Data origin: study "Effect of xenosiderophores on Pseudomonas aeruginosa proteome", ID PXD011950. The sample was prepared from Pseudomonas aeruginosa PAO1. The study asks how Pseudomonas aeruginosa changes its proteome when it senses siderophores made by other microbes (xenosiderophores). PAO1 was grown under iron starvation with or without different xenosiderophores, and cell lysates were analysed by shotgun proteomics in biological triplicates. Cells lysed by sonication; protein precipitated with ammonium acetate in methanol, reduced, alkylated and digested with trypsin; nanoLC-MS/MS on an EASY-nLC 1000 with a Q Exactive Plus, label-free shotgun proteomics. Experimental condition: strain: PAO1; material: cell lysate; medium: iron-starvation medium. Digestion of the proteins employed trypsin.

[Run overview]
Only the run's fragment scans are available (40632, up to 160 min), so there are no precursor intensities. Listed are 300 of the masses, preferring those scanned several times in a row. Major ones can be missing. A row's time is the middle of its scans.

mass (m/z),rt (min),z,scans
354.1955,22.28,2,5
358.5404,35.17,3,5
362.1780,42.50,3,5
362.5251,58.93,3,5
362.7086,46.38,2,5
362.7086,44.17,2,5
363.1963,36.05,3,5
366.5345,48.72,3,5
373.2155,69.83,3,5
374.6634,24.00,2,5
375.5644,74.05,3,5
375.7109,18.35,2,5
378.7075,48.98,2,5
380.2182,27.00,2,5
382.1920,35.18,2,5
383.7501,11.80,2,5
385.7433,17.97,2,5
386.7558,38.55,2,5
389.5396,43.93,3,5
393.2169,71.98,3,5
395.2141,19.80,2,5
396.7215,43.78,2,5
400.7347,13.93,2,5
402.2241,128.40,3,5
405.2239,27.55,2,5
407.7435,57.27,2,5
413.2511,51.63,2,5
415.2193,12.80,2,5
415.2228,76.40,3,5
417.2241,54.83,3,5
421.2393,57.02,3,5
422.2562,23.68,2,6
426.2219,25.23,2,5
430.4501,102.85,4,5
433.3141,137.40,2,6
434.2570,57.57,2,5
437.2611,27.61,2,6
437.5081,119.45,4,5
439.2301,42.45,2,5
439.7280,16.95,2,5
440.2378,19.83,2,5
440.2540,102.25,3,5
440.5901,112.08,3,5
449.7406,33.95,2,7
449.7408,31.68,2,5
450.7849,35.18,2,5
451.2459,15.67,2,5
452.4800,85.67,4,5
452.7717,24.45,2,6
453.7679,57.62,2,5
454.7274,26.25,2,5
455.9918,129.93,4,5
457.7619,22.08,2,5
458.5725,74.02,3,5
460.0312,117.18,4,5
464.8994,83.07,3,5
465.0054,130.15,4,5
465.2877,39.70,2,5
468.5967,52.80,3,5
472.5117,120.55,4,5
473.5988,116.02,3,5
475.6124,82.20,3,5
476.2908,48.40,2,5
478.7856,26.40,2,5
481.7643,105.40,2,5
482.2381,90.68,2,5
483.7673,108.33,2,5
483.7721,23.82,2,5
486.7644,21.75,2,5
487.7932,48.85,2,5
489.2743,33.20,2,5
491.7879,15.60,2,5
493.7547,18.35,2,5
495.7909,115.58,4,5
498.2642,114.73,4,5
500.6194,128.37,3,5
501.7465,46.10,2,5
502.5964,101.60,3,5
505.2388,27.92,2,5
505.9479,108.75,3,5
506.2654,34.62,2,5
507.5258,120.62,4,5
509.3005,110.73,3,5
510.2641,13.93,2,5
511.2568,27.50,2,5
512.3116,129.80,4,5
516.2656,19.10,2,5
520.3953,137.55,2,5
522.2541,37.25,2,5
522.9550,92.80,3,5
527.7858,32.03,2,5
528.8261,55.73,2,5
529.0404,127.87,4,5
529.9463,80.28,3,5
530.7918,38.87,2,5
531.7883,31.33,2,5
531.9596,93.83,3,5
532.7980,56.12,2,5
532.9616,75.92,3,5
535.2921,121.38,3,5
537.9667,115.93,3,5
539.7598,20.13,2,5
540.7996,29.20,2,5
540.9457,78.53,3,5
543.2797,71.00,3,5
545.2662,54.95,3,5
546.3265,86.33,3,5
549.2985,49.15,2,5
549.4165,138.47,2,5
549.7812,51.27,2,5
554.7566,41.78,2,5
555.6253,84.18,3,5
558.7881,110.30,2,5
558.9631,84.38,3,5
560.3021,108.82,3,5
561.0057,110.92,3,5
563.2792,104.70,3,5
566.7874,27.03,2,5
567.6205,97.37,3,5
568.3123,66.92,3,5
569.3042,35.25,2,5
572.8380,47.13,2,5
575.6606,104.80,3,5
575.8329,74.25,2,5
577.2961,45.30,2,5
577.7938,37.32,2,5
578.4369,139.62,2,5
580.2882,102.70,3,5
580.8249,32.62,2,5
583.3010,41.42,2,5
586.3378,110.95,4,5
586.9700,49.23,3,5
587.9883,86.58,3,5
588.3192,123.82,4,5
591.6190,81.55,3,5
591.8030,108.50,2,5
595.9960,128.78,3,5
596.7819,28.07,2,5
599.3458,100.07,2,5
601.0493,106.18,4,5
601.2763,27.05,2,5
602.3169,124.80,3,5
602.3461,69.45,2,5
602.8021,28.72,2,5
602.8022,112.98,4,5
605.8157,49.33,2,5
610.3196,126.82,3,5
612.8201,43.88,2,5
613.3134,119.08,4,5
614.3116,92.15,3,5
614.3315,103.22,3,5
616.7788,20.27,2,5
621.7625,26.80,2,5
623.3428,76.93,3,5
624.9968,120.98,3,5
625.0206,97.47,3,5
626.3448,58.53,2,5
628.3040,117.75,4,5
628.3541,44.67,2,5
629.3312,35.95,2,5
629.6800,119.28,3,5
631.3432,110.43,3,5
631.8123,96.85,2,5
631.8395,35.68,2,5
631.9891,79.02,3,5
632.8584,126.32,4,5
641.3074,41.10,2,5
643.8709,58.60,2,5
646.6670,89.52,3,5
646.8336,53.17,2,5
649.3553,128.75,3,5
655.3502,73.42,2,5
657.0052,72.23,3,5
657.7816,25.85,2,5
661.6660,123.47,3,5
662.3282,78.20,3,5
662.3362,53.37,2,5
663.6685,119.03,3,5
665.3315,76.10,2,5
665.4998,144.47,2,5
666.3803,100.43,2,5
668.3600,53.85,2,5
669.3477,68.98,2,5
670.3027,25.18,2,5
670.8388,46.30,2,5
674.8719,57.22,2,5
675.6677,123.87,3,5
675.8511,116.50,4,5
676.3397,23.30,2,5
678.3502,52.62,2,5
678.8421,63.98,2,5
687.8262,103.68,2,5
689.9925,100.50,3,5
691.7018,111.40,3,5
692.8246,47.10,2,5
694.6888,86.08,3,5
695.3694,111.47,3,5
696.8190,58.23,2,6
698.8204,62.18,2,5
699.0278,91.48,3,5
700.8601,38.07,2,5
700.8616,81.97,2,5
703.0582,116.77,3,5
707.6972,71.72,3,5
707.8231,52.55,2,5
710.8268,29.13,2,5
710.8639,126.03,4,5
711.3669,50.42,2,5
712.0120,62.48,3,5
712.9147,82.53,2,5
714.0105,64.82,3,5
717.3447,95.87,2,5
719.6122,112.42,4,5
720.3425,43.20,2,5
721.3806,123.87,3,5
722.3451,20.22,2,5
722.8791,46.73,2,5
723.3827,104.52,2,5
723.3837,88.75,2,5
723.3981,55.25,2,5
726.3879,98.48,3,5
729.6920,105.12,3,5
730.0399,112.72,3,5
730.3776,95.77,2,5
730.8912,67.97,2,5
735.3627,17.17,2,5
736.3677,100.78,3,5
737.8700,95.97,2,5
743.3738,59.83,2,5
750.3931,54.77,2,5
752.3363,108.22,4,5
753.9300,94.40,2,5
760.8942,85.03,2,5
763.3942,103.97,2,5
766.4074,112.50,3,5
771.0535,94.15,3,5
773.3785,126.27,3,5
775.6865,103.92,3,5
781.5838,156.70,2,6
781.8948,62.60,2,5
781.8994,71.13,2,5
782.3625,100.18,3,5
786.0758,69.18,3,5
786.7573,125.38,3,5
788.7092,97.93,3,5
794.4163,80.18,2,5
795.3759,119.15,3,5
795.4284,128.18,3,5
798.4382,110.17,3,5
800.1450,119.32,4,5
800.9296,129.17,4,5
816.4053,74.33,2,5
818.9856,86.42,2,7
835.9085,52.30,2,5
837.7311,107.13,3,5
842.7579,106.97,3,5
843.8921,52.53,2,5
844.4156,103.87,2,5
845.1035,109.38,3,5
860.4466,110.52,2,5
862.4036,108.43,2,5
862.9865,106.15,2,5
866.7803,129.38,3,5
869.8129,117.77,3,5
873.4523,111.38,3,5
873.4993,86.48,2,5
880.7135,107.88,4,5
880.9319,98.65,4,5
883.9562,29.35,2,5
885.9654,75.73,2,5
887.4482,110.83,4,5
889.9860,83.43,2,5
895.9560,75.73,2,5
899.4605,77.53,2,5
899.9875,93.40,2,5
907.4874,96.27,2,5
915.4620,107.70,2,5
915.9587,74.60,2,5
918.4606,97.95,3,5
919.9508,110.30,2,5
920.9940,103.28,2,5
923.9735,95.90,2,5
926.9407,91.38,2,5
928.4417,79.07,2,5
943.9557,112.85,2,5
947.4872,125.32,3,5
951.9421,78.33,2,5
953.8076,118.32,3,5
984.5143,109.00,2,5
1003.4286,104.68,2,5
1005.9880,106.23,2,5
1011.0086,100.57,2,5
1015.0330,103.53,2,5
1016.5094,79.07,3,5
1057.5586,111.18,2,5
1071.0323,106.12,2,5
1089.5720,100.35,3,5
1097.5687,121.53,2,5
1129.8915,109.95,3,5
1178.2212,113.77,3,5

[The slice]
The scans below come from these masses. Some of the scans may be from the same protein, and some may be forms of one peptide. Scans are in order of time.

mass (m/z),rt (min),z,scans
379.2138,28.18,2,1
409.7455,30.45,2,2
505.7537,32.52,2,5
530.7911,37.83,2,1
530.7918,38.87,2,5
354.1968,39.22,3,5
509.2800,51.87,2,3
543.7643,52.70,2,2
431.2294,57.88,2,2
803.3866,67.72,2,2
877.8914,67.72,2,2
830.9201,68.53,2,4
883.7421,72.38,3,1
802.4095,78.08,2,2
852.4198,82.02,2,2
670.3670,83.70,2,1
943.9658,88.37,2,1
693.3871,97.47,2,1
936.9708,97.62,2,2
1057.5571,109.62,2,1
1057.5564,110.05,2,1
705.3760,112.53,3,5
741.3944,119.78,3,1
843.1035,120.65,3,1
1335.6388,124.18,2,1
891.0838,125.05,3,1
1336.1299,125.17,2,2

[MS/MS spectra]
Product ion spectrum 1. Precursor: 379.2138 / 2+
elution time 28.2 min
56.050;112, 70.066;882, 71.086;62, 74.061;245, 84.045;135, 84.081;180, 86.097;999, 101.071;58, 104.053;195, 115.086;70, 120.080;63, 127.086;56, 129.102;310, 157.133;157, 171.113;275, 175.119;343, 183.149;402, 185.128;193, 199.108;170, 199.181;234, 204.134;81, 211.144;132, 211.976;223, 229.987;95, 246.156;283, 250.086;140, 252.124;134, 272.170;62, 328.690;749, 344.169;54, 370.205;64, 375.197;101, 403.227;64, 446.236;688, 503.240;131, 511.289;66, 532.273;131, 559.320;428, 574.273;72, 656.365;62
Sequence: TPIAEAR (99%)
Assigned peaks: 86.097 -> immonium L/I | 70.066 -> immonium P | 328.690 -> y6++ | 446.236 -> y4 | 559.320 -> y5 | 183.149 -> internal-PI-CO | 175.119 -> y1 | 246.156 -> y2 | 171.113 -> a2 | 74.061 -> a1 | 185.128 -> internal-IA | 199.108 -> b2 | 157.133 -> internal-IA-CO | 84.045 -> immonium E-H2O | 211.144 -> internal-PI | 375.197 -> y3 | 370.205 -> precursor-H2O++

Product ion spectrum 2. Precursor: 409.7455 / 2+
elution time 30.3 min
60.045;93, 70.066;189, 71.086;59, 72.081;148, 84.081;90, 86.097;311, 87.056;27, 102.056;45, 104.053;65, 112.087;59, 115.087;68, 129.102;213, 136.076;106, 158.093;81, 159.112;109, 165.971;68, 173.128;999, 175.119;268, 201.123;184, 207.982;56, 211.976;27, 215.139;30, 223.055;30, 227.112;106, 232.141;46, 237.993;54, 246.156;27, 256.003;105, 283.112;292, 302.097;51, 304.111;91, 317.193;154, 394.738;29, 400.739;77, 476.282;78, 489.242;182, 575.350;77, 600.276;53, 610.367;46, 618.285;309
Sequence: SRVTLSR (95%)
Assigned peaks: 86.097 -> immonium L/I | 175.119 -> y1 | 72.081 -> immonium V | 227.112 -> b2-NH3 | 60.045 -> a1 | 158.093 -> y1-NH3 | 476.282 -> y4 | 400.739 -> precursor-H2O++ | 575.350 -> y5 | 112.087 -> immonium R-NH3

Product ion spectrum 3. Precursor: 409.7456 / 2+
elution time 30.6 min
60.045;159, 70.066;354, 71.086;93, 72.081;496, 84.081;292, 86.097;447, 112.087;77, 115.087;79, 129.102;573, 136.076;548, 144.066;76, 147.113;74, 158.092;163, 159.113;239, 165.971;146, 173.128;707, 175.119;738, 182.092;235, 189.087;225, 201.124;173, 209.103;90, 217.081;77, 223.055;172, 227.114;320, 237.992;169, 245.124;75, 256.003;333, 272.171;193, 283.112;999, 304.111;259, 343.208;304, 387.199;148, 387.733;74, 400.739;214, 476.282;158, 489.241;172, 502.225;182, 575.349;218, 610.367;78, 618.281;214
Same precursor as scan 2 and at about the same time. The peaks in common include scan 2's y1, y4 and y5.
Sequence: SRVTLSR (95%)
Assigned peaks: 175.119 -> y1 | 72.081 -> immonium V | 86.097 -> immonium L/I | 227.114 -> b2-NH3 | 343.208 -> b3 | 575.349 -> y5 | 400.739 -> precursor-H2O++ | 158.092 -> y1-NH3 | 60.045 -> a1 | 476.282 -> y4 | 112.087 -> immonium R-NH3 | 245.124 -> y2-NH3

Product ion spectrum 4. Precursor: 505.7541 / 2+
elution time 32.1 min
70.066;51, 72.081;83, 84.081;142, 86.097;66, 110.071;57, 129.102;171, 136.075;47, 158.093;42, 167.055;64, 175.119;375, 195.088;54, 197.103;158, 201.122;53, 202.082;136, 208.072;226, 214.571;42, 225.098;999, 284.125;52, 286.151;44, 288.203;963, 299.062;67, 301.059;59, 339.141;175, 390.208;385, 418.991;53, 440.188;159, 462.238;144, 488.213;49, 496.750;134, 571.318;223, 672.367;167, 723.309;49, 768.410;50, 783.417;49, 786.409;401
Sequence: SHNTPADLR (99%)
Assigned peaks: 225.098 -> b2 | 288.203 -> y2 | 786.409 -> y7 | 175.119 -> y1 | 571.318 -> y5 | 339.141 -> b3 | 672.367 -> y6 | 440.188 -> b4 | 197.103 -> a2 | 462.238 -> y8++ | 496.750 -> precursor-H2O++ | 86.097 -> immonium L/I | 110.071 -> immonium H | 284.125 -> internal-PAD | 70.066 -> immonium P | 723.309 -> b7 | 158.093 -> y1-NH3

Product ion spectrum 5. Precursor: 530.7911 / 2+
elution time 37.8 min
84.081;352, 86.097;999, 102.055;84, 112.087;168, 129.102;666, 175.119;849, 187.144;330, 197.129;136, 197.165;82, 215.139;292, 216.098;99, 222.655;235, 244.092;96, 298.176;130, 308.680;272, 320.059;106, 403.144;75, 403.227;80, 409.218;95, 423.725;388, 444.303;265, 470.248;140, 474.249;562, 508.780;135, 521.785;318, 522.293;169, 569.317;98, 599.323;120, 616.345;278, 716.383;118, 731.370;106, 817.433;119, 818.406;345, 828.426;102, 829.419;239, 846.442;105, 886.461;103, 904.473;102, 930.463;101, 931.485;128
Sequence: ITTEGDLRR (98%)
Assigned peaks: 86.097 -> immonium L/I | 175.119 -> y1 | 474.249 -> y8++ | 423.725 -> y7++ | 187.144 -> a2 | 521.785 -> precursor-H2O++ | 215.139 -> b2 | 308.680 -> y5++ | 444.303 -> y3 | 829.419 -> y7-NH3 | 112.087 -> immonium R-NH3 | 197.129 -> b2-H2O | 298.176 -> b3-H2O | 599.323 -> y5-NH3 | 846.442 -> y7 | 886.461 -> b8 | 828.426 -> y7-H2O | 930.463 -> y8-NH3 | 102.055 -> immonium E | 403.144 -> internal-TEGD

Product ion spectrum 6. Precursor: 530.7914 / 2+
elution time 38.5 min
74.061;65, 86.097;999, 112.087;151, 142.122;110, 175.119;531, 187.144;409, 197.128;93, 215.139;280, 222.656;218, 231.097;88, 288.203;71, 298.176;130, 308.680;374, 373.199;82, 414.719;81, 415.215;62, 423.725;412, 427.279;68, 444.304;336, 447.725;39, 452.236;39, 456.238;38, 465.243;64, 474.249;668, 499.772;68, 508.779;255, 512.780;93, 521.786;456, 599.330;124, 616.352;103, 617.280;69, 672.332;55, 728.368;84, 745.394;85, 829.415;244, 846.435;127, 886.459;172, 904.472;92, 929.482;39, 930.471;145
The same precursor as scan 5. Recurring here: that scan's b2, b8, y1, y3, y5++, y7, y7++ and y8++.
Sequence: ITTEGDLRR (99%)
Assigned peaks: 86.097 -> immonium L/I | 474.249 -> y8++ | 175.119 -> y1 | 521.786 -> precursor-H2O++ | 423.725 -> y7++ | 187.144 -> a2 | 308.680 -> y5++ | 444.304 -> y3 | 215.139 -> b2 | 829.415 -> y7-NH3 | 886.459 -> b8 | 112.087 -> immonium R-NH3 | 930.471 -> y8-NH3 | 298.176 -> b3-H2O | 846.435 -> y7 | 599.330 -> y5-NH3 | 616.352 -> y5 | 197.128 -> b2-H2O | 231.097 -> internal-TE | 745.394 -> y6 | 728.368 -> y6-NH3 | 373.199 -> y6++ | 414.719 -> y7-H2O++ | 617.280 -> b6 | 427.279 -> y3-NH3 | 74.061 -> immonium T | 465.243 -> y8-H2O++ | 415.215 -> y7-NH3++ | 929.482 -> y8-H2O

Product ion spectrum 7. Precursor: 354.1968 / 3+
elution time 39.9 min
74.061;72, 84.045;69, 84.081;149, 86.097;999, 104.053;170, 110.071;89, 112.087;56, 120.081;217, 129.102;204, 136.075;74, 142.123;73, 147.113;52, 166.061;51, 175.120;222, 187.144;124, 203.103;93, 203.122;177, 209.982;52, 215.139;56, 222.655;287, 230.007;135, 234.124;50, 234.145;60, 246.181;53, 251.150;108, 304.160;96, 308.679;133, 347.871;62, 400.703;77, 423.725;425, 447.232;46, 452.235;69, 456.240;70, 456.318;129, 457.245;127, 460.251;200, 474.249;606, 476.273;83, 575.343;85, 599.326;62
The same neutral mass as scan 6, at another charge. Shared peaks include scan 6's b2, y1, y5++, y7++ and y8++.
Sequence: ITTEGDLRR (99%)
Assigned peaks: 86.097 -> immonium L/I | 474.249 -> y8++ | 423.725 -> y7++ | 222.655 -> y3++ | 175.120 -> y1 | 308.679 -> y5++ | 187.144 -> a2 | 203.103 -> internal-TT | 74.061 -> immonium T | 84.045 -> immonium E-H2O | 599.326 -> y5-NH3 | 112.087 -> immonium R-NH3 | 215.139 -> b2

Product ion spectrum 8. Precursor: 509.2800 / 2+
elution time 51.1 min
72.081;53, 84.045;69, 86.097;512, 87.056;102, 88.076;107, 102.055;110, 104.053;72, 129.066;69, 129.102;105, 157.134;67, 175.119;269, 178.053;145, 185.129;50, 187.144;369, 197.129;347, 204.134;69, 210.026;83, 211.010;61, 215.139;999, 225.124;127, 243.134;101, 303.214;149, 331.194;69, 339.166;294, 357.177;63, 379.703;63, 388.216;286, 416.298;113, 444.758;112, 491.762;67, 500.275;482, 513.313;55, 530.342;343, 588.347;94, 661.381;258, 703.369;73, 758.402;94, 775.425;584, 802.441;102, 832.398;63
Sequence: EINMNIKR (99%)
Assigned peaks: 215.139 -> a2 | 775.425 -> y6 | 86.097 -> immonium L/I | 500.275 -> precursor-H2O++ | 530.342 -> y4 | 339.166 -> b3-H2O | 388.216 -> y6++ | 175.119 -> y1 | 661.381 -> y5 | 303.214 -> y2 | 225.124 -> b2-H2O | 416.298 -> y3 | 444.758 -> y7++ | 102.055 -> a1 | 87.056 -> immonium N | 243.134 -> b2 | 758.402 -> y6-NH3 | 104.053 -> immonium M | 331.194 -> y5++ | 84.045 -> immonium E-H2O | 357.177 -> b3 | 379.703 -> y6-NH3++ | 513.313 -> y4-NH3

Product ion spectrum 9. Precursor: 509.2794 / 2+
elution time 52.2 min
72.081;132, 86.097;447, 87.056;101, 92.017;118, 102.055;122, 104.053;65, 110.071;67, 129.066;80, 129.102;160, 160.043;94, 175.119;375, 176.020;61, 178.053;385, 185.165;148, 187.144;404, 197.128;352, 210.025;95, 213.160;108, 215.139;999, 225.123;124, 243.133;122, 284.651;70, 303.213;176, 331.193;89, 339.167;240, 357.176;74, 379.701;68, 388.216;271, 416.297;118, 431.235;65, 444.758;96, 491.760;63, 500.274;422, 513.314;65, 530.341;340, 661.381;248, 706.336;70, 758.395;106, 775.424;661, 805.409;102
The same precursor as scan 8. The peaks in common include scan 8's y2, y3, y4, y5, y5++, y6, y6++ and y7++.
Sequence: EINMNIKR (99%)
Assigned peaks: 215.139 -> a2 | 775.424 -> y6 | 86.097 -> immonium L/I | 500.274 -> precursor-H2O++ | 175.119 -> y1 | 530.341 -> y4 | 388.216 -> y6++ | 661.381 -> y5 | 339.167 -> b3-H2O | 303.213 -> y2 | 225.123 -> b2-H2O | 243.133 -> b2 | 102.055 -> a1 | 416.297 -> y3 | 758.395 -> y6-NH3 | 87.056 -> immonium N | 444.758 -> y7++ | 331.193 -> y5++ | 357.176 -> b3 | 379.701 -> y6-NH3++ | 104.053 -> immonium M | 513.314 -> y4-NH3

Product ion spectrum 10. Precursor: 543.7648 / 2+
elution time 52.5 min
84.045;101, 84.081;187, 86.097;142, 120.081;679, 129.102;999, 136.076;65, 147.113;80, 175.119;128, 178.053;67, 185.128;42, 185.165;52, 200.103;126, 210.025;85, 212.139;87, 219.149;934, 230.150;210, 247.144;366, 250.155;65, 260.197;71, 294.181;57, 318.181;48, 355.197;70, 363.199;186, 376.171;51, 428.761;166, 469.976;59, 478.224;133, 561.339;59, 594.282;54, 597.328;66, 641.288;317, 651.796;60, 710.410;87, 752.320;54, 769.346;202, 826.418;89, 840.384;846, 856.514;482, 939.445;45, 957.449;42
Sequence: FVAQYDSTR (99%)
Assigned peaks: 219.149 -> a2 | 840.384 -> y7 | 120.081 -> immonium F | 247.144 -> b2 | 641.288 -> y5 | 769.346 -> y6 | 363.199 -> y3 | 478.224 -> y4 | 175.119 -> y1 | 200.103 -> internal-AQ | 84.045 -> immonium Q-NH3 | 136.076 -> immonium Y | 752.320 -> y6-NH3 | 376.171 -> y6-H2O++ | 318.181 -> b3 | 939.445 -> y8

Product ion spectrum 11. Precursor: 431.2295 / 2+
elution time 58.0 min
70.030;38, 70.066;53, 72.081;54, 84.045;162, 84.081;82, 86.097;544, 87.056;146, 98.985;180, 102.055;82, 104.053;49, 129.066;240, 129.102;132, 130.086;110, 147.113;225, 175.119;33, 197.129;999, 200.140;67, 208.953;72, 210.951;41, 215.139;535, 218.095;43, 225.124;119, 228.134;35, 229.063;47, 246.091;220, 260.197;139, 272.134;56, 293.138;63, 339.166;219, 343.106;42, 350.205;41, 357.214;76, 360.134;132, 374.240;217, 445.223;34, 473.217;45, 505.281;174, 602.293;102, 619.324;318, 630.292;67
Compared with scan 9, this peptide measures about 156.10 Da lighter. Moved by the same mass: that scan's y2 to 147.113 (y1 here), y3 to 260.197 (y2 here), y4 to 374.240 (y3 here), y5 to 505.281 (y4 here), y6 to 619.324 (y5 here).
Sequence: EINMNIK (99%)
Assigned peaks: 86.097 -> immonium L/I | 215.139 -> a2 | 619.324 -> y5 | 147.113 -> y1 | 246.091 -> internal-NM | 339.166 -> b3-H2O | 374.240 -> y3 | 505.281 -> y4 | 84.045 -> immonium E-H2O | 87.056 -> immonium N | 260.197 -> y2 | 129.102 -> y1-H2O | 360.134 -> internal-NMN | 225.124 -> b2-H2O | 130.086 -> y1-NH3 | 602.293 -> y5-NH3 | 84.081 -> immonium K-NH3 | 102.055 -> a1 | 357.214 -> y3-NH3 | 200.140 -> internal-IN-CO | 104.053 -> immonium M | 473.217 -> internal-INMN | 218.095 -> internal-NM-CO | 228.134 -> internal-IN

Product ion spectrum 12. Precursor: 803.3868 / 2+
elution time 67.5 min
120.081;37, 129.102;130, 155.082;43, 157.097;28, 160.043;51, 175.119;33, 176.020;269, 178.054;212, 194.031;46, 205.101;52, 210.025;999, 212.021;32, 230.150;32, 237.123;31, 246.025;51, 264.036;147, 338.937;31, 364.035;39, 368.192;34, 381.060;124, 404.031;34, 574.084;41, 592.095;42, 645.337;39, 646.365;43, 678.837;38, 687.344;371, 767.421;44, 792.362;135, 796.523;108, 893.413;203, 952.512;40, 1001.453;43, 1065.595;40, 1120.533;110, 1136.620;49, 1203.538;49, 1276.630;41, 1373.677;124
Sequence: TMPGVNLTGNSSSGQR (90%)
Assigned peaks: 687.344 -> y14++ | 893.413 -> y9 | 792.362 -> y8 | 1373.677 -> y14 | 1120.533 -> y11 | 205.101 -> a2 | 1276.630 -> y13 | 678.837 -> y14-NH3++ | 368.192 -> internal-PGVN | 175.119 -> y1

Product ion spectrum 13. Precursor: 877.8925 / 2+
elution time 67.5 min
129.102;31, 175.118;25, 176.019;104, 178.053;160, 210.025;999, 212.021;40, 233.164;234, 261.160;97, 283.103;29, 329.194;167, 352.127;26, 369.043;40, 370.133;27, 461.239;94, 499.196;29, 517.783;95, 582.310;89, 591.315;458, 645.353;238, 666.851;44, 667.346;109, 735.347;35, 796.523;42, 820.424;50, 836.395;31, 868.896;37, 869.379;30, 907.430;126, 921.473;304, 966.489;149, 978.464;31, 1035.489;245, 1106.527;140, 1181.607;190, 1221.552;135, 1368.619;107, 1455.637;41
Sequence: QGNSFDAGAATYNEPGR (99%)
Assigned peaks: 1035.489 -> y10 | 329.194 -> y3 | 1106.527 -> y11 | 1221.552 -> y12 | 907.430 -> y8 | 1368.619 -> y13 | 1455.637 -> y14 | 868.896 -> precursor-H2O++ | 735.347 -> y6 | 836.395 -> y7 | 978.464 -> y9 | 869.379 -> precursor-NH3++ | 283.103 -> b3-NH3 | 370.133 -> b4-NH3 | 175.118 -> y1

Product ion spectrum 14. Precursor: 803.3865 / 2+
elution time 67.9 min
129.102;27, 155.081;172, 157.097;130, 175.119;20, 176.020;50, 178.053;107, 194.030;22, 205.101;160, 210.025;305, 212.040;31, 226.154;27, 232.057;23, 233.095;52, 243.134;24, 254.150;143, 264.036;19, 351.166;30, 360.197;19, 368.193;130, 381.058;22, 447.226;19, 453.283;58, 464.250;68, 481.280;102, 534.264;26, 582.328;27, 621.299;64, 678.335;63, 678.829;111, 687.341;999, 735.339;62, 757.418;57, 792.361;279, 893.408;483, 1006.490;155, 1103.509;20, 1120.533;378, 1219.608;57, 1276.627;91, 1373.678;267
The same precursor as scan 12 and at about the same time. The peaks in common include that scan's y1, y8, y9, y11, y13, y14 and y14++.
Sequence: TMPGVNLTGNSSSGQR (99%)
Assigned peaks: 687.341 -> y14++ | 893.408 -> y9 | 1120.533 -> y11 | 792.361 -> y8 | 1373.678 -> y14 | 155.081 -> internal-PG | 205.101 -> a2 | 1006.490 -> y10 | 254.150 -> internal-PGV | 368.193 -> internal-PGVN | 157.097 -> internal-GV | 678.829 -> y14-NH3++ | 481.280 -> internal-PGVNL | 1276.627 -> y13 | 621.299 -> y6 | 678.335 -> y14-H2O++ | 735.339 -> y7 | 1219.608 -> y12 | 233.095 -> b2 | 582.328 -> internal-PGVNLT | 129.102 -> internal-GV-CO | 534.264 -> y5 | 1103.509 -> y11-NH3 | 175.119 -> y1 | 447.226 -> y4 | 360.197 -> y3

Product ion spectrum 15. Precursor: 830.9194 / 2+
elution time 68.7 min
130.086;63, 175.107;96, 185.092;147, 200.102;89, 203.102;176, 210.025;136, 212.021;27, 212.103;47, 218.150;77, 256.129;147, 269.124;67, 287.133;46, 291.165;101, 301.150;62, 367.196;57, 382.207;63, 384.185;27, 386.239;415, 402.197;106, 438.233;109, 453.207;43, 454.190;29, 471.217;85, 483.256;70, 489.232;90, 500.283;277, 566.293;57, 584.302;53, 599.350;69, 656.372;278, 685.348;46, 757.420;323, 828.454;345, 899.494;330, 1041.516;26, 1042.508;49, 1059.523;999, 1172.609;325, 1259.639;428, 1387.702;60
Sequence: TTAQSIC[Carbamidomethyl]AATGVNPAAK (99%)
Assigned peaks: 1059.523 -> y11 | 1259.639 -> y13 | 386.239 -> y4 | 828.454 -> y9 | 899.494 -> y10 | 1172.609 -> y12 | 757.420 -> y8 | 656.372 -> y7 | 500.283 -> y5 | 203.102 -> b2 | 256.129 -> b3-H2O | 185.092 -> b2-H2O | 402.197 -> b4 | 175.107 -> a2 | 489.232 -> b5 | 200.102 -> internal-AQ | 471.217 -> b5-H2O | 218.150 -> y2 | 483.256 -> y5-NH3 | 599.350 -> y6 | 269.124 -> internal-AQS-H2O | 130.086 -> y1-NH3 | 382.207 -> internal-VNPA | 301.150 -> internal-TAQ | 1387.702 -> y14 | 584.302 -> b6-H2O | 212.103 -> internal-NP | 287.133 -> internal-AQS | 685.348 -> y14-H2O++ | 384.185 -> b4-H2O | 1041.516 -> y11-H2O

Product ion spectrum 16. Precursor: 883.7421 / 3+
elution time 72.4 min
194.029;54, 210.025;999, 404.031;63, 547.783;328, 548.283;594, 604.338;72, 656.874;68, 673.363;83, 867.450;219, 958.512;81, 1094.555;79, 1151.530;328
Sequence: AYGSANKTDSDDTDINLGHTVNPSR selected as M+1 (30%); else AYGSAN[Deamidated]KTDSDDTDINLGHTVNPSR (25%)
Assigned peaks, taking the likeliest candidate: 548.283 -> y10++ M+1 | 547.783 -> y10++ | 867.450 -> y8 | 673.363 -> y6 | 1094.555 -> y10 | 604.338 -> y11++

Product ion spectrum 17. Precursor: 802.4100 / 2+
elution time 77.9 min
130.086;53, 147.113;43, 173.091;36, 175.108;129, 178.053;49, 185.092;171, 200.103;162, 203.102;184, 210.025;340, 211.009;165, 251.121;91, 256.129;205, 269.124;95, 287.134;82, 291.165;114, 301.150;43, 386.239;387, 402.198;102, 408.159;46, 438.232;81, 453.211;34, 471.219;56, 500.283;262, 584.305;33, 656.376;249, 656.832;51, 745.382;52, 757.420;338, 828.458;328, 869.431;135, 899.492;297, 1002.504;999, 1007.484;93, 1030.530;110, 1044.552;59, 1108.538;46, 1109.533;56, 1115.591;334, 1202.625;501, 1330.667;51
Against scan 15, the neutral mass is about 57.02 Da lighter. Recurring here: scan 15's b2, b4, y4, y5, y7, y8, y9 and y10. Shifted by that mass: scan 15's y11 to 1002.504, y12 to 1115.591, y13 to 1202.625, y14 to 1330.667.
Sequence: TTAQSICAATGVNPAAK (99%)
Assigned peaks: 1002.504 -> y11 | 1202.625 -> y13 | 386.239 -> y4 | 757.420 -> y8 | 1115.591 -> y12 | 828.458 -> y9 | 899.492 -> y10 | 500.283 -> y5 | 656.376 -> y7 | 256.129 -> b3-H2O | 203.102 -> b2 | 185.092 -> b2-H2O | 200.103 -> internal-AQ | 175.108 -> a2 | 402.198 -> b4 | 269.124 -> internal-AQS-H2O | 287.134 -> internal-AQS | 471.219 -> b5-H2O | 130.086 -> y1-NH3 | 1330.667 -> y14 | 656.832 -> y14-H2O++ | 301.150 -> internal-TAQ | 147.113 -> y1 | 173.091 -> internal-TA | 584.305 -> b6-H2O

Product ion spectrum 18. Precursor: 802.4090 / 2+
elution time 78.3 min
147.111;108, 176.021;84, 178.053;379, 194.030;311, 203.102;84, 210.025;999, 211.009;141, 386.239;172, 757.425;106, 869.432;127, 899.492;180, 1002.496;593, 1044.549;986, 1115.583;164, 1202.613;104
The same precursor as scan 17 and at about the same time. The peaks in common include that scan's b2, y1, y4, y8, y10, y11, y12 and y13.
Sequence: TTAQSICAATGVNPAAK (99%)
Assigned peaks: 1002.496 -> y11 | 899.492 -> y10 | 386.239 -> y4 | 1115.583 -> y12 | 147.111 -> y1 | 757.425 -> y8 | 1202.613 -> y13 | 203.102 -> b2

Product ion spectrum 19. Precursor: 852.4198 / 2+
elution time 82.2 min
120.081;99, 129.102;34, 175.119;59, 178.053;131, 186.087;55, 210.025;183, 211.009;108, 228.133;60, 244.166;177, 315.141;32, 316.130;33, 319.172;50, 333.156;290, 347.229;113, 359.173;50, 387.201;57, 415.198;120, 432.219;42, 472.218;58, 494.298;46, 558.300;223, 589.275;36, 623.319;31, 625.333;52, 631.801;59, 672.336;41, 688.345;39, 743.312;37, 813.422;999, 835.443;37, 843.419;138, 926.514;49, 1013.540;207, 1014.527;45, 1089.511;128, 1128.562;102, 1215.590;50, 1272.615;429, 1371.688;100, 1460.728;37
Sequence: QGFVGSDSLPGTPAAGSR (99%)
Assigned peaks: 813.422 -> y9 | 1272.615 -> y14 | 333.156 -> b3 | 558.300 -> y6 | 1013.540 -> y11 | 843.419 -> precursor-H2O++ | 415.198 -> b4-NH3 | 1128.562 -> y12 | 1371.688 -> y15 | 120.081 -> immonium F | 175.119 -> y1 | 472.218 -> b5-NH3 | 186.087 -> b2 | 1215.590 -> y13 | 319.172 -> y3 | 926.514 -> y10 | 432.219 -> b4 | 316.130 -> b3-NH3 | 315.141 -> b3-H2O

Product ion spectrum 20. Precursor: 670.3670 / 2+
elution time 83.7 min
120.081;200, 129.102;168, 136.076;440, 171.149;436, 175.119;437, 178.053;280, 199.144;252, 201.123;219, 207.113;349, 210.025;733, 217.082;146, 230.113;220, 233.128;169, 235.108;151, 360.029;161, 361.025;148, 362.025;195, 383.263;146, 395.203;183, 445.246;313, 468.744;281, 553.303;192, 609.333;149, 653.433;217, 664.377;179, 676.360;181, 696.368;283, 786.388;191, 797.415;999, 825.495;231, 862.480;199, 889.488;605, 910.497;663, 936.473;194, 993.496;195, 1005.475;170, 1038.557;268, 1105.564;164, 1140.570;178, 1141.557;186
Sequence: LSTQLTSTIYGR (99%)
Assigned peaks: 797.415 -> y7 | 910.497 -> y8 | 136.076 -> immonium Y | 175.119 -> y1 | 696.368 -> y6 | 1038.557 -> y9 | 201.123 -> b2 | 395.203 -> y3 | 609.333 -> y5
Probably mixed in: VVFGPYSGSNAIK (2+, m/z 669.86): 199.144 -> b2 | 676.360 -> y7 | 936.473 -> y9 | 993.496 -> y10 | 1140.570 -> y11

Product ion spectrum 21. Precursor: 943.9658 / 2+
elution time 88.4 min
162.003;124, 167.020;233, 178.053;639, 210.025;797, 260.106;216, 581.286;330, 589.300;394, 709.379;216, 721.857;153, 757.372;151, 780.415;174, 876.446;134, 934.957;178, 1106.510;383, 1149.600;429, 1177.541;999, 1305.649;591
Sequence: no reliable match

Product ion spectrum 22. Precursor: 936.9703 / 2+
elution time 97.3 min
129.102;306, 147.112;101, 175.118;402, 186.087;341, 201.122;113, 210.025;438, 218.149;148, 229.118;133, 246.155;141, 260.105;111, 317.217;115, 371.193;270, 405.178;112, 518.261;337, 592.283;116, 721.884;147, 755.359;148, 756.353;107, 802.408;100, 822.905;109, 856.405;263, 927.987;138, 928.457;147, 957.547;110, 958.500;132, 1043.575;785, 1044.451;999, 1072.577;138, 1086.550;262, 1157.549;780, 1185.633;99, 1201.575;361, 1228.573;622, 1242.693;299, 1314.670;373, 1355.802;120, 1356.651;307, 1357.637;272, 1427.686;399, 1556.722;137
Sequence: DLSDEQIDQLRNEVAK (99%)
Assigned peaks: 1044.451 -> b9 | 1157.549 -> b10 | 1427.686 -> b12 | 129.102 -> y1-H2O | 371.193 -> internal-EQI | 218.149 -> y2 | 721.884 -> y12++ | 928.457 -> precursor-NH3++ | 1072.577 -> y9 | 1556.722 -> b13 | 229.118 -> b2 | 317.217 -> y3 | 201.122 -> a2 | 957.547 -> y8 | 822.905 -> y14++ | 147.112 -> y1

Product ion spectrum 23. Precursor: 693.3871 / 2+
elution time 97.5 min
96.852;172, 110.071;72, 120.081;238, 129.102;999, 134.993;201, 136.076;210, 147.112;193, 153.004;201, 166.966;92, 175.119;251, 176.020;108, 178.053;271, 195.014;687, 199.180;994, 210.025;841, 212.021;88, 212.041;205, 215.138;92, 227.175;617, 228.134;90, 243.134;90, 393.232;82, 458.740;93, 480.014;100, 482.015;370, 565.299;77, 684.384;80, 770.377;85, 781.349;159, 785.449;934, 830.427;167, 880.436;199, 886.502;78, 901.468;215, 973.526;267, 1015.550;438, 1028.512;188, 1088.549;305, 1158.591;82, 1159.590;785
Sequence: LLADSTPLELASR (99%)
Assigned peaks: 199.180 -> a2 | 785.449 -> y7 | 1159.590 -> y11 | 227.175 -> b2 | 1088.549 -> y10 | 973.526 -> y9 | 175.119 -> y1 | 393.232 -> y7++ | 684.384 -> precursor-H2O++ | 886.502 -> y8

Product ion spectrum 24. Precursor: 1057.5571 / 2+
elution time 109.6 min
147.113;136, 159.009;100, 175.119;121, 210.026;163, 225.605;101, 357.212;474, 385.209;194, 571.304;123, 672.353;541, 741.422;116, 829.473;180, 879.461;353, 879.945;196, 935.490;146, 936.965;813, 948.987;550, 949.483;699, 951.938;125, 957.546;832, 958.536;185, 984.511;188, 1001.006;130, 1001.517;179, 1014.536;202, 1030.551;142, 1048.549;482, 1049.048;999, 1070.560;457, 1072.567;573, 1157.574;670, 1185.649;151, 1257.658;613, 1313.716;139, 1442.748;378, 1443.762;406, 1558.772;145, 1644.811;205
Compared with scan 22, this peptide measures about 241.17 Da heavier. The peaks in common include scan 22's y1, y8 and y9.
Sequence: IKDLSDEQIDQLRNEVAK (99%)
Assigned peaks: 1049.048 -> precursor-NH3++ | 957.546 -> y8 | 936.965 -> y16++ | 949.483 -> b16++ M+1 | 1157.574 -> b10 | 1072.567 -> y9 | 948.987 -> b16++ | 672.353 -> b6 | 1048.549 -> precursor-H2O++ | 357.212 -> b3 | 1443.762 -> y12 M+1 | 1442.748 -> y12 | 879.461 -> y15++ | 1644.811 -> y14 | 984.511 -> b17++ | 829.473 -> y7 | 1185.649 -> y10 | 1313.716 -> y11 | 147.113 -> y1 | 1001.006 -> y17++

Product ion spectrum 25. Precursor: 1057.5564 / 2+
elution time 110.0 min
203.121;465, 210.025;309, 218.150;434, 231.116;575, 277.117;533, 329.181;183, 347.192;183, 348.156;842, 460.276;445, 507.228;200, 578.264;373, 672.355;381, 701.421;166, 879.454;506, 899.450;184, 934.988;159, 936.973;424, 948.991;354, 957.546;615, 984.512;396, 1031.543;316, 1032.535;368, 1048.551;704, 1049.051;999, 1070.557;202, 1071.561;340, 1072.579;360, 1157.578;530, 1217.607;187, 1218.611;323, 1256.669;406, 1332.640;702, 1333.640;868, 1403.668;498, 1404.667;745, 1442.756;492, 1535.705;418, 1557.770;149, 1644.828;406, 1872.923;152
Same precursor as scan 24 and at about the same time. Shared peaks include that scan's b16++, b17++, y8, y9, y12, y14, y15++ and y16++.
Sequence: IKDLSDEQIDQLRNEVAK (99%)
Assigned peaks: 1049.051 -> precursor-NH3++ | 1048.551 -> precursor-H2O++ | 957.546 -> y8 | 1157.578 -> b10 | 879.454 -> y15++ | 1442.756 -> y12 | 218.150 -> y2 | 936.973 -> y16++ | 1644.828 -> y14 | 984.512 -> b17++ | 672.355 -> b6 | 1072.579 -> y9 | 948.991 -> b16++ | 899.450 -> b15++ | 1872.923 -> y16 | 1557.770 -> y13

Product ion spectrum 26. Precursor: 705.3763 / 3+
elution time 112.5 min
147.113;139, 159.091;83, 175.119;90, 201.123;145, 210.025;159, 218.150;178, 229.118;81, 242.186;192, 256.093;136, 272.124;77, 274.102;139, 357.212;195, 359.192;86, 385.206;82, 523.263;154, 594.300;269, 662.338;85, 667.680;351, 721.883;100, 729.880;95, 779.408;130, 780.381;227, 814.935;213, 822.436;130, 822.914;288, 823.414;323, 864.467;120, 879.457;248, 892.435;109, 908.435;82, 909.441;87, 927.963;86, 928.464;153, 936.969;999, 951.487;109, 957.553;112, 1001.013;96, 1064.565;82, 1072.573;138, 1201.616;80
Same neutral mass as scan 24, at another charge, but 3 min later. Recurring here: that scan's b3, y1, y8, y9, y15++, y16++ and y17++.
Sequence: IKDLSDEQIDQLRNEVAK (99%)
Assigned peaks: 936.969 -> y16++ | 667.680 -> y17+++ | 823.414 -> y14++ M+1 | 822.914 -> y14++ | 879.457 -> y15++ | 357.212 -> b3 | 242.186 -> b2 | 218.150 -> y2 | 928.464 -> y16-NH3++ | 201.123 -> y2-NH3 | 147.113 -> y1 | 1072.573 -> y9 | 957.553 -> y8 | 721.883 -> y12++ | 1001.013 -> y17++ | 927.963 -> y16-H2O++ | 229.118 -> internal-DL

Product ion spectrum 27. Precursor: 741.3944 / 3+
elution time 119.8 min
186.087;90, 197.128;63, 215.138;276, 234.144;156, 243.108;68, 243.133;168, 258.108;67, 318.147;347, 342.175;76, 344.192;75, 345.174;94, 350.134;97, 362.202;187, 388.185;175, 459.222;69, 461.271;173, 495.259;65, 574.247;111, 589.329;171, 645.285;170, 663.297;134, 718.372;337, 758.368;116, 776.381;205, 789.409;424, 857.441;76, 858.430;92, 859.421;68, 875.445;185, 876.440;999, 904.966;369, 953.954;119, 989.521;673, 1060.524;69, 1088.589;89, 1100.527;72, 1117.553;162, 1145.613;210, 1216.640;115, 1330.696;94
Sequence: no confident match

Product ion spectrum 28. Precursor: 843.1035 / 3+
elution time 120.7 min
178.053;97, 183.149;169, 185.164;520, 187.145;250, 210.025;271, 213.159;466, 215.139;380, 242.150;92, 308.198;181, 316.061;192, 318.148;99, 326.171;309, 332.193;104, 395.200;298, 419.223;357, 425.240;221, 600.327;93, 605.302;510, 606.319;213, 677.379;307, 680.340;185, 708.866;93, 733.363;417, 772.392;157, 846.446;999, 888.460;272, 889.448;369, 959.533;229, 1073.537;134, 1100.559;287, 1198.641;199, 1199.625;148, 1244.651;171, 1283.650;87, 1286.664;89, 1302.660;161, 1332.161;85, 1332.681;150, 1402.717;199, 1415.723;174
Sequence: IVAPLDVMGQTGTGNNILQWSNAK (90%)
Assigned peaks: 846.446 -> y7 | 185.164 -> a2 | 605.302 -> y5 | 213.159 -> b2 | 733.363 -> y6 | 419.223 -> y4 | 326.171 -> internal-PLD | 959.533 -> y8 | 425.240 -> internal-PLDV | 1402.717 -> y13 | 1244.651 -> y11 | 332.193 -> y3 | 242.150 -> internal-LQ | 1283.650 -> b13

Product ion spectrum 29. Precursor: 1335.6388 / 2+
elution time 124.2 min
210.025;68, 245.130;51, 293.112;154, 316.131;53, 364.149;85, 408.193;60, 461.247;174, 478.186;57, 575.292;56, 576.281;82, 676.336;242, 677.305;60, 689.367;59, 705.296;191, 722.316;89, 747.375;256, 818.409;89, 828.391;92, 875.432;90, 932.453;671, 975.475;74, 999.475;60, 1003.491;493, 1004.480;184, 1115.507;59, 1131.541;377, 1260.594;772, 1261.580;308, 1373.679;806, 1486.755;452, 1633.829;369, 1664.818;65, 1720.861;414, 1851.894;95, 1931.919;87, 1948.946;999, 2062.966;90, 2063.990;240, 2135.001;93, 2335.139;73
Sequence: LMYEANPMSFIIEQAGGAATNGTQR (99%)
Assigned peaks: 1948.946 -> y19 | 1373.679 -> y14 | 1260.594 -> y13 | 932.453 -> y10 | 1003.491 -> y11 | 1486.755 -> y15 | 1720.861 -> y17 | 1131.541 -> y12 | 1633.829 -> y16 | 747.375 -> y7 | 676.336 -> y6 | 705.296 -> b6-NH3 | 461.247 -> y4 | 293.112 -> internal-YE | 1851.894 -> y18 | 875.432 -> y9 | 2062.966 -> y20 | 722.316 -> b6 | 818.409 -> y8 | 1931.919 -> y19-NH3 | 364.149 -> internal-YEA | 576.281 -> internal-PMSFI | 408.193 -> b3 | 689.367 -> internal-PMSFII | 575.292 -> y5 | 316.131 -> internal-PMS | 245.130 -> b2

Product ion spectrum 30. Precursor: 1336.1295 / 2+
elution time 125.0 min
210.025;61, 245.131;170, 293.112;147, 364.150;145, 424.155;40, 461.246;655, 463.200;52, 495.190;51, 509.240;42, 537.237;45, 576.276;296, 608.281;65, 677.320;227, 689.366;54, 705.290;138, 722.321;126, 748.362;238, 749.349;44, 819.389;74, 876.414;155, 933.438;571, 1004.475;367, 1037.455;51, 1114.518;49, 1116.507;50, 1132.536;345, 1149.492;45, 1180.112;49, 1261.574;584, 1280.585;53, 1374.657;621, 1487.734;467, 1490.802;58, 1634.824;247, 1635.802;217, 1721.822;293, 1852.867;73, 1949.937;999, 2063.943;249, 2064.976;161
Against scan 29, this peptide measures about 0.98 Da heavier. The peaks in common include that scan's b2, b6 and y4. Moved by the same mass: scan 29's y5 to 576.276, y6 to 677.320, y7 to 748.362, y8 to 819.389, y9 to 876.414.
Sequence: LMYEANPMSFIIEQAGGAATN[Deamidated]GTQR (99%)
Assigned peaks: 1949.937 -> y19 | 461.246 -> y4 | 1374.657 -> y14 | 1261.574 -> y13 | 933.438 -> y10 | 1487.734 -> y15 | 1004.475 -> y11 | 1132.536 -> y12 | 576.276 -> y5 | 1721.822 -> y17 | 2063.943 -> y20 | 1634.824 -> y16 | 748.362 -> y7 | 677.320 -> y6 | 245.131 -> b2 | 876.414 -> y9 | 293.112 -> internal-YE | 364.150 -> internal-YEA | 705.290 -> b6-NH3 | 722.321 -> b6 | 819.389 -> y8 | 1852.867 -> b17 | 608.281 -> b5 | 689.366 -> internal-PMSFII | 1280.585 -> b11-NH3 | 463.200 -> internal-PMSF | 1037.455 -> b9 | 495.190 -> internal-MYEA | 1114.518 -> y12-H2O | 537.237 -> b4 | 509.240 -> a4 | 424.155 -> internal-MYE

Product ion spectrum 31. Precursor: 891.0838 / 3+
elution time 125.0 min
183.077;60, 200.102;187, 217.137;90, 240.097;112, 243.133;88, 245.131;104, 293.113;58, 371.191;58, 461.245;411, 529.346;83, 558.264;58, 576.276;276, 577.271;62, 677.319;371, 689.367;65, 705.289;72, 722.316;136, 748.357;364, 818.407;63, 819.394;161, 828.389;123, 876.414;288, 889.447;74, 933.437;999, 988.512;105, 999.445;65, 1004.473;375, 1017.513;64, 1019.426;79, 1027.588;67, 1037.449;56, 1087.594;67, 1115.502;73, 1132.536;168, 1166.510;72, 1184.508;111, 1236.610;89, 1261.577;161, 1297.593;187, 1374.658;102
Same neutral mass as scan 30, at another charge and at about the same time. Recurring here: that scan's y7, y8, y9, y10, y11, y12, y13 and y14.
Sequence: LMYEANPMSFIIEQAGGAATN[Deamidated]GTQR (99%)
Assigned peaks: 933.437 -> y10 | 461.245 -> y4 | 1004.473 -> y11 | 677.319 -> y6 | 748.357 -> y7 | 876.414 -> y9 | 576.276 -> y5 | 200.102 -> internal-QA | 1297.593 -> b11 | 1132.536 -> y12 | 1261.577 -> y13 | 819.394 -> y8 | 722.316 -> b6 | 1184.508 -> b10 | 245.131 -> b2 | 1374.658 -> y14 | 217.137 -> a2 | 243.133 -> internal-IE | 1019.426 -> b9-H2O | 1115.502 -> y12-NH3 | 705.289 -> b6-NH3 | 689.367 -> internal-PMSFII | 371.191 -> internal-IEQ | 293.113 -> internal-YE | 558.264 -> y5-H2O | 1037.449 -> b9

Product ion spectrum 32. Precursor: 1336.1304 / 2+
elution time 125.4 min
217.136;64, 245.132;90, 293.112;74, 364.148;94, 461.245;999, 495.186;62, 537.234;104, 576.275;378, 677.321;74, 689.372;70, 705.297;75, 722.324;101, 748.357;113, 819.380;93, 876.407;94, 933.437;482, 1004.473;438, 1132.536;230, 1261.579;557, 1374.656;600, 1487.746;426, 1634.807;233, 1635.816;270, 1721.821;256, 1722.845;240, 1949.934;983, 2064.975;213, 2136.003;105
Same precursor as scan 30 and at about the same time. The peaks in common include that scan's y11, y12, y13, y14, y15, y16, y17 and y19.
Sequence: LMYEANPMSFIIEQAGGAATN[Deamidated]GTQR (99%)
Assigned peaks: 461.245 -> y4 | 1949.934 -> y19 | 1374.656 -> y14 | 1261.579 -> y13 | 933.437 -> y10 | 1004.473 -> y11 | 1487.746 -> y15 | 576.275 -> y5 | 1635.816 -> y16 M+1 | 1721.821 -> y17 | 1634.807 -> y16 | 1132.536 -> y12 | 748.357 -> y7 | 537.234 -> b4 | 722.324 -> b6 | 876.407 -> y9 | 364.148 -> internal-YEA | 819.380 -> b7 | 245.132 -> b2 | 705.297 -> b6-NH3 | 293.112 -> internal-YE | 677.321 -> y6 | 689.372 -> internal-PMSFII | 217.136 -> a2

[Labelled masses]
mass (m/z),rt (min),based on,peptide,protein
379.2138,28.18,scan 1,TPIAEAR,lolD
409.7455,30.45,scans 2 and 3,SRVTLSR,fbp
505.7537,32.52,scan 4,SHNTPADLR,fbp
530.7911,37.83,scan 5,ITTEGDLRR,rpsM
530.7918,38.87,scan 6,ITTEGDLRR,rpsM
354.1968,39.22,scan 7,ITTEGDLRR,rpsM
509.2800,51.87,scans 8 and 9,EINMNIKR,rpsM
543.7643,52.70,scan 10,FVAQYDSTR,pirA
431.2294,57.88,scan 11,EINMNIK,rpsM
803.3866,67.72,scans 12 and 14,TMPGVNLTGNSSSGQR,pirA (or a close relative)
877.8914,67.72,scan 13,QGNSFDAGAATYNEPGR,pirA
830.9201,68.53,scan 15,TTAQSIC[Carbamidomethyl]AATGVNPAAK,rpsM
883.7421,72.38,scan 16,AYGSANKTDSDDTDINLGHTVNPSR selected as M+1 (only a guess),"pirA, if the peptide is right"
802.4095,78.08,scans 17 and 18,TTAQSICAATGVNPAAK,rpsM
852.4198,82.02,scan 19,QGFVGSDSLPGTPAAGSR,pirA
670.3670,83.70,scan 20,LSTQLTSTIYGR,pirA
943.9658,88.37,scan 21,not assigned,-
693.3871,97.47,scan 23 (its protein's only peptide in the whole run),LLADSTPLELASR,Probable ATP-binding component of ABC transporter (Q9HXW8) (rests on one peptide)
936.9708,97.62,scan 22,DLSDEQIDQLRNEVAK,rpsM
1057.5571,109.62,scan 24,IKDLSDEQIDQLRNEVAK,rpsM
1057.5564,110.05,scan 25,IKDLSDEQIDQLRNEVAK,rpsM
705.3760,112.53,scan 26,IKDLSDEQIDQLRNEVAK,rpsM
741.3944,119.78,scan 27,not assigned,-
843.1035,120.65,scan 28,IVAPLDVMGQTGTGNNILQWSNAK,pirA
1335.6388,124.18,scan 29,LMYEANPMSFIIEQAGGAATNGTQR,fbp
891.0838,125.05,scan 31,LMYEANPMSFIIEQAGGAATN[Deamidated]GTQR,fbp
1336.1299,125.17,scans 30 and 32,LMYEANPMSFIIEQAGGAATN[Deamidated]GTQR,fbp

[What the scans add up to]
- Scans 2, 3, 4, 29, 30, 31 and 32: 3 peptides of Fructose-1,6-bisphosphatase class 1 (fbp, Q9HU73). These scans cover residues 2-8, 16-24 and 280-304 of its 336 residues.
- Scans 5, 6, 7, 8, 9, 11, 15, 17, 18, 22, 24, 25 and 26: 6 peptides of Small ribosomal subunit protein uS13 (rpsM, Q9HWF7). These scans cover residues 28-79 of its 118 residues.
- Scans 10, 12, 13, 14, 19, 20 and 28: 6 peptides of Ferric enterobactin receptor PirA (pirA, Q9I527). These scans cover residues 88-103, 338-346, 413-430, 567-590, 650-661 and 716-732 of its 742 residues. 1 of the peptides could also come from a close relative. Scan 16 may belong here too.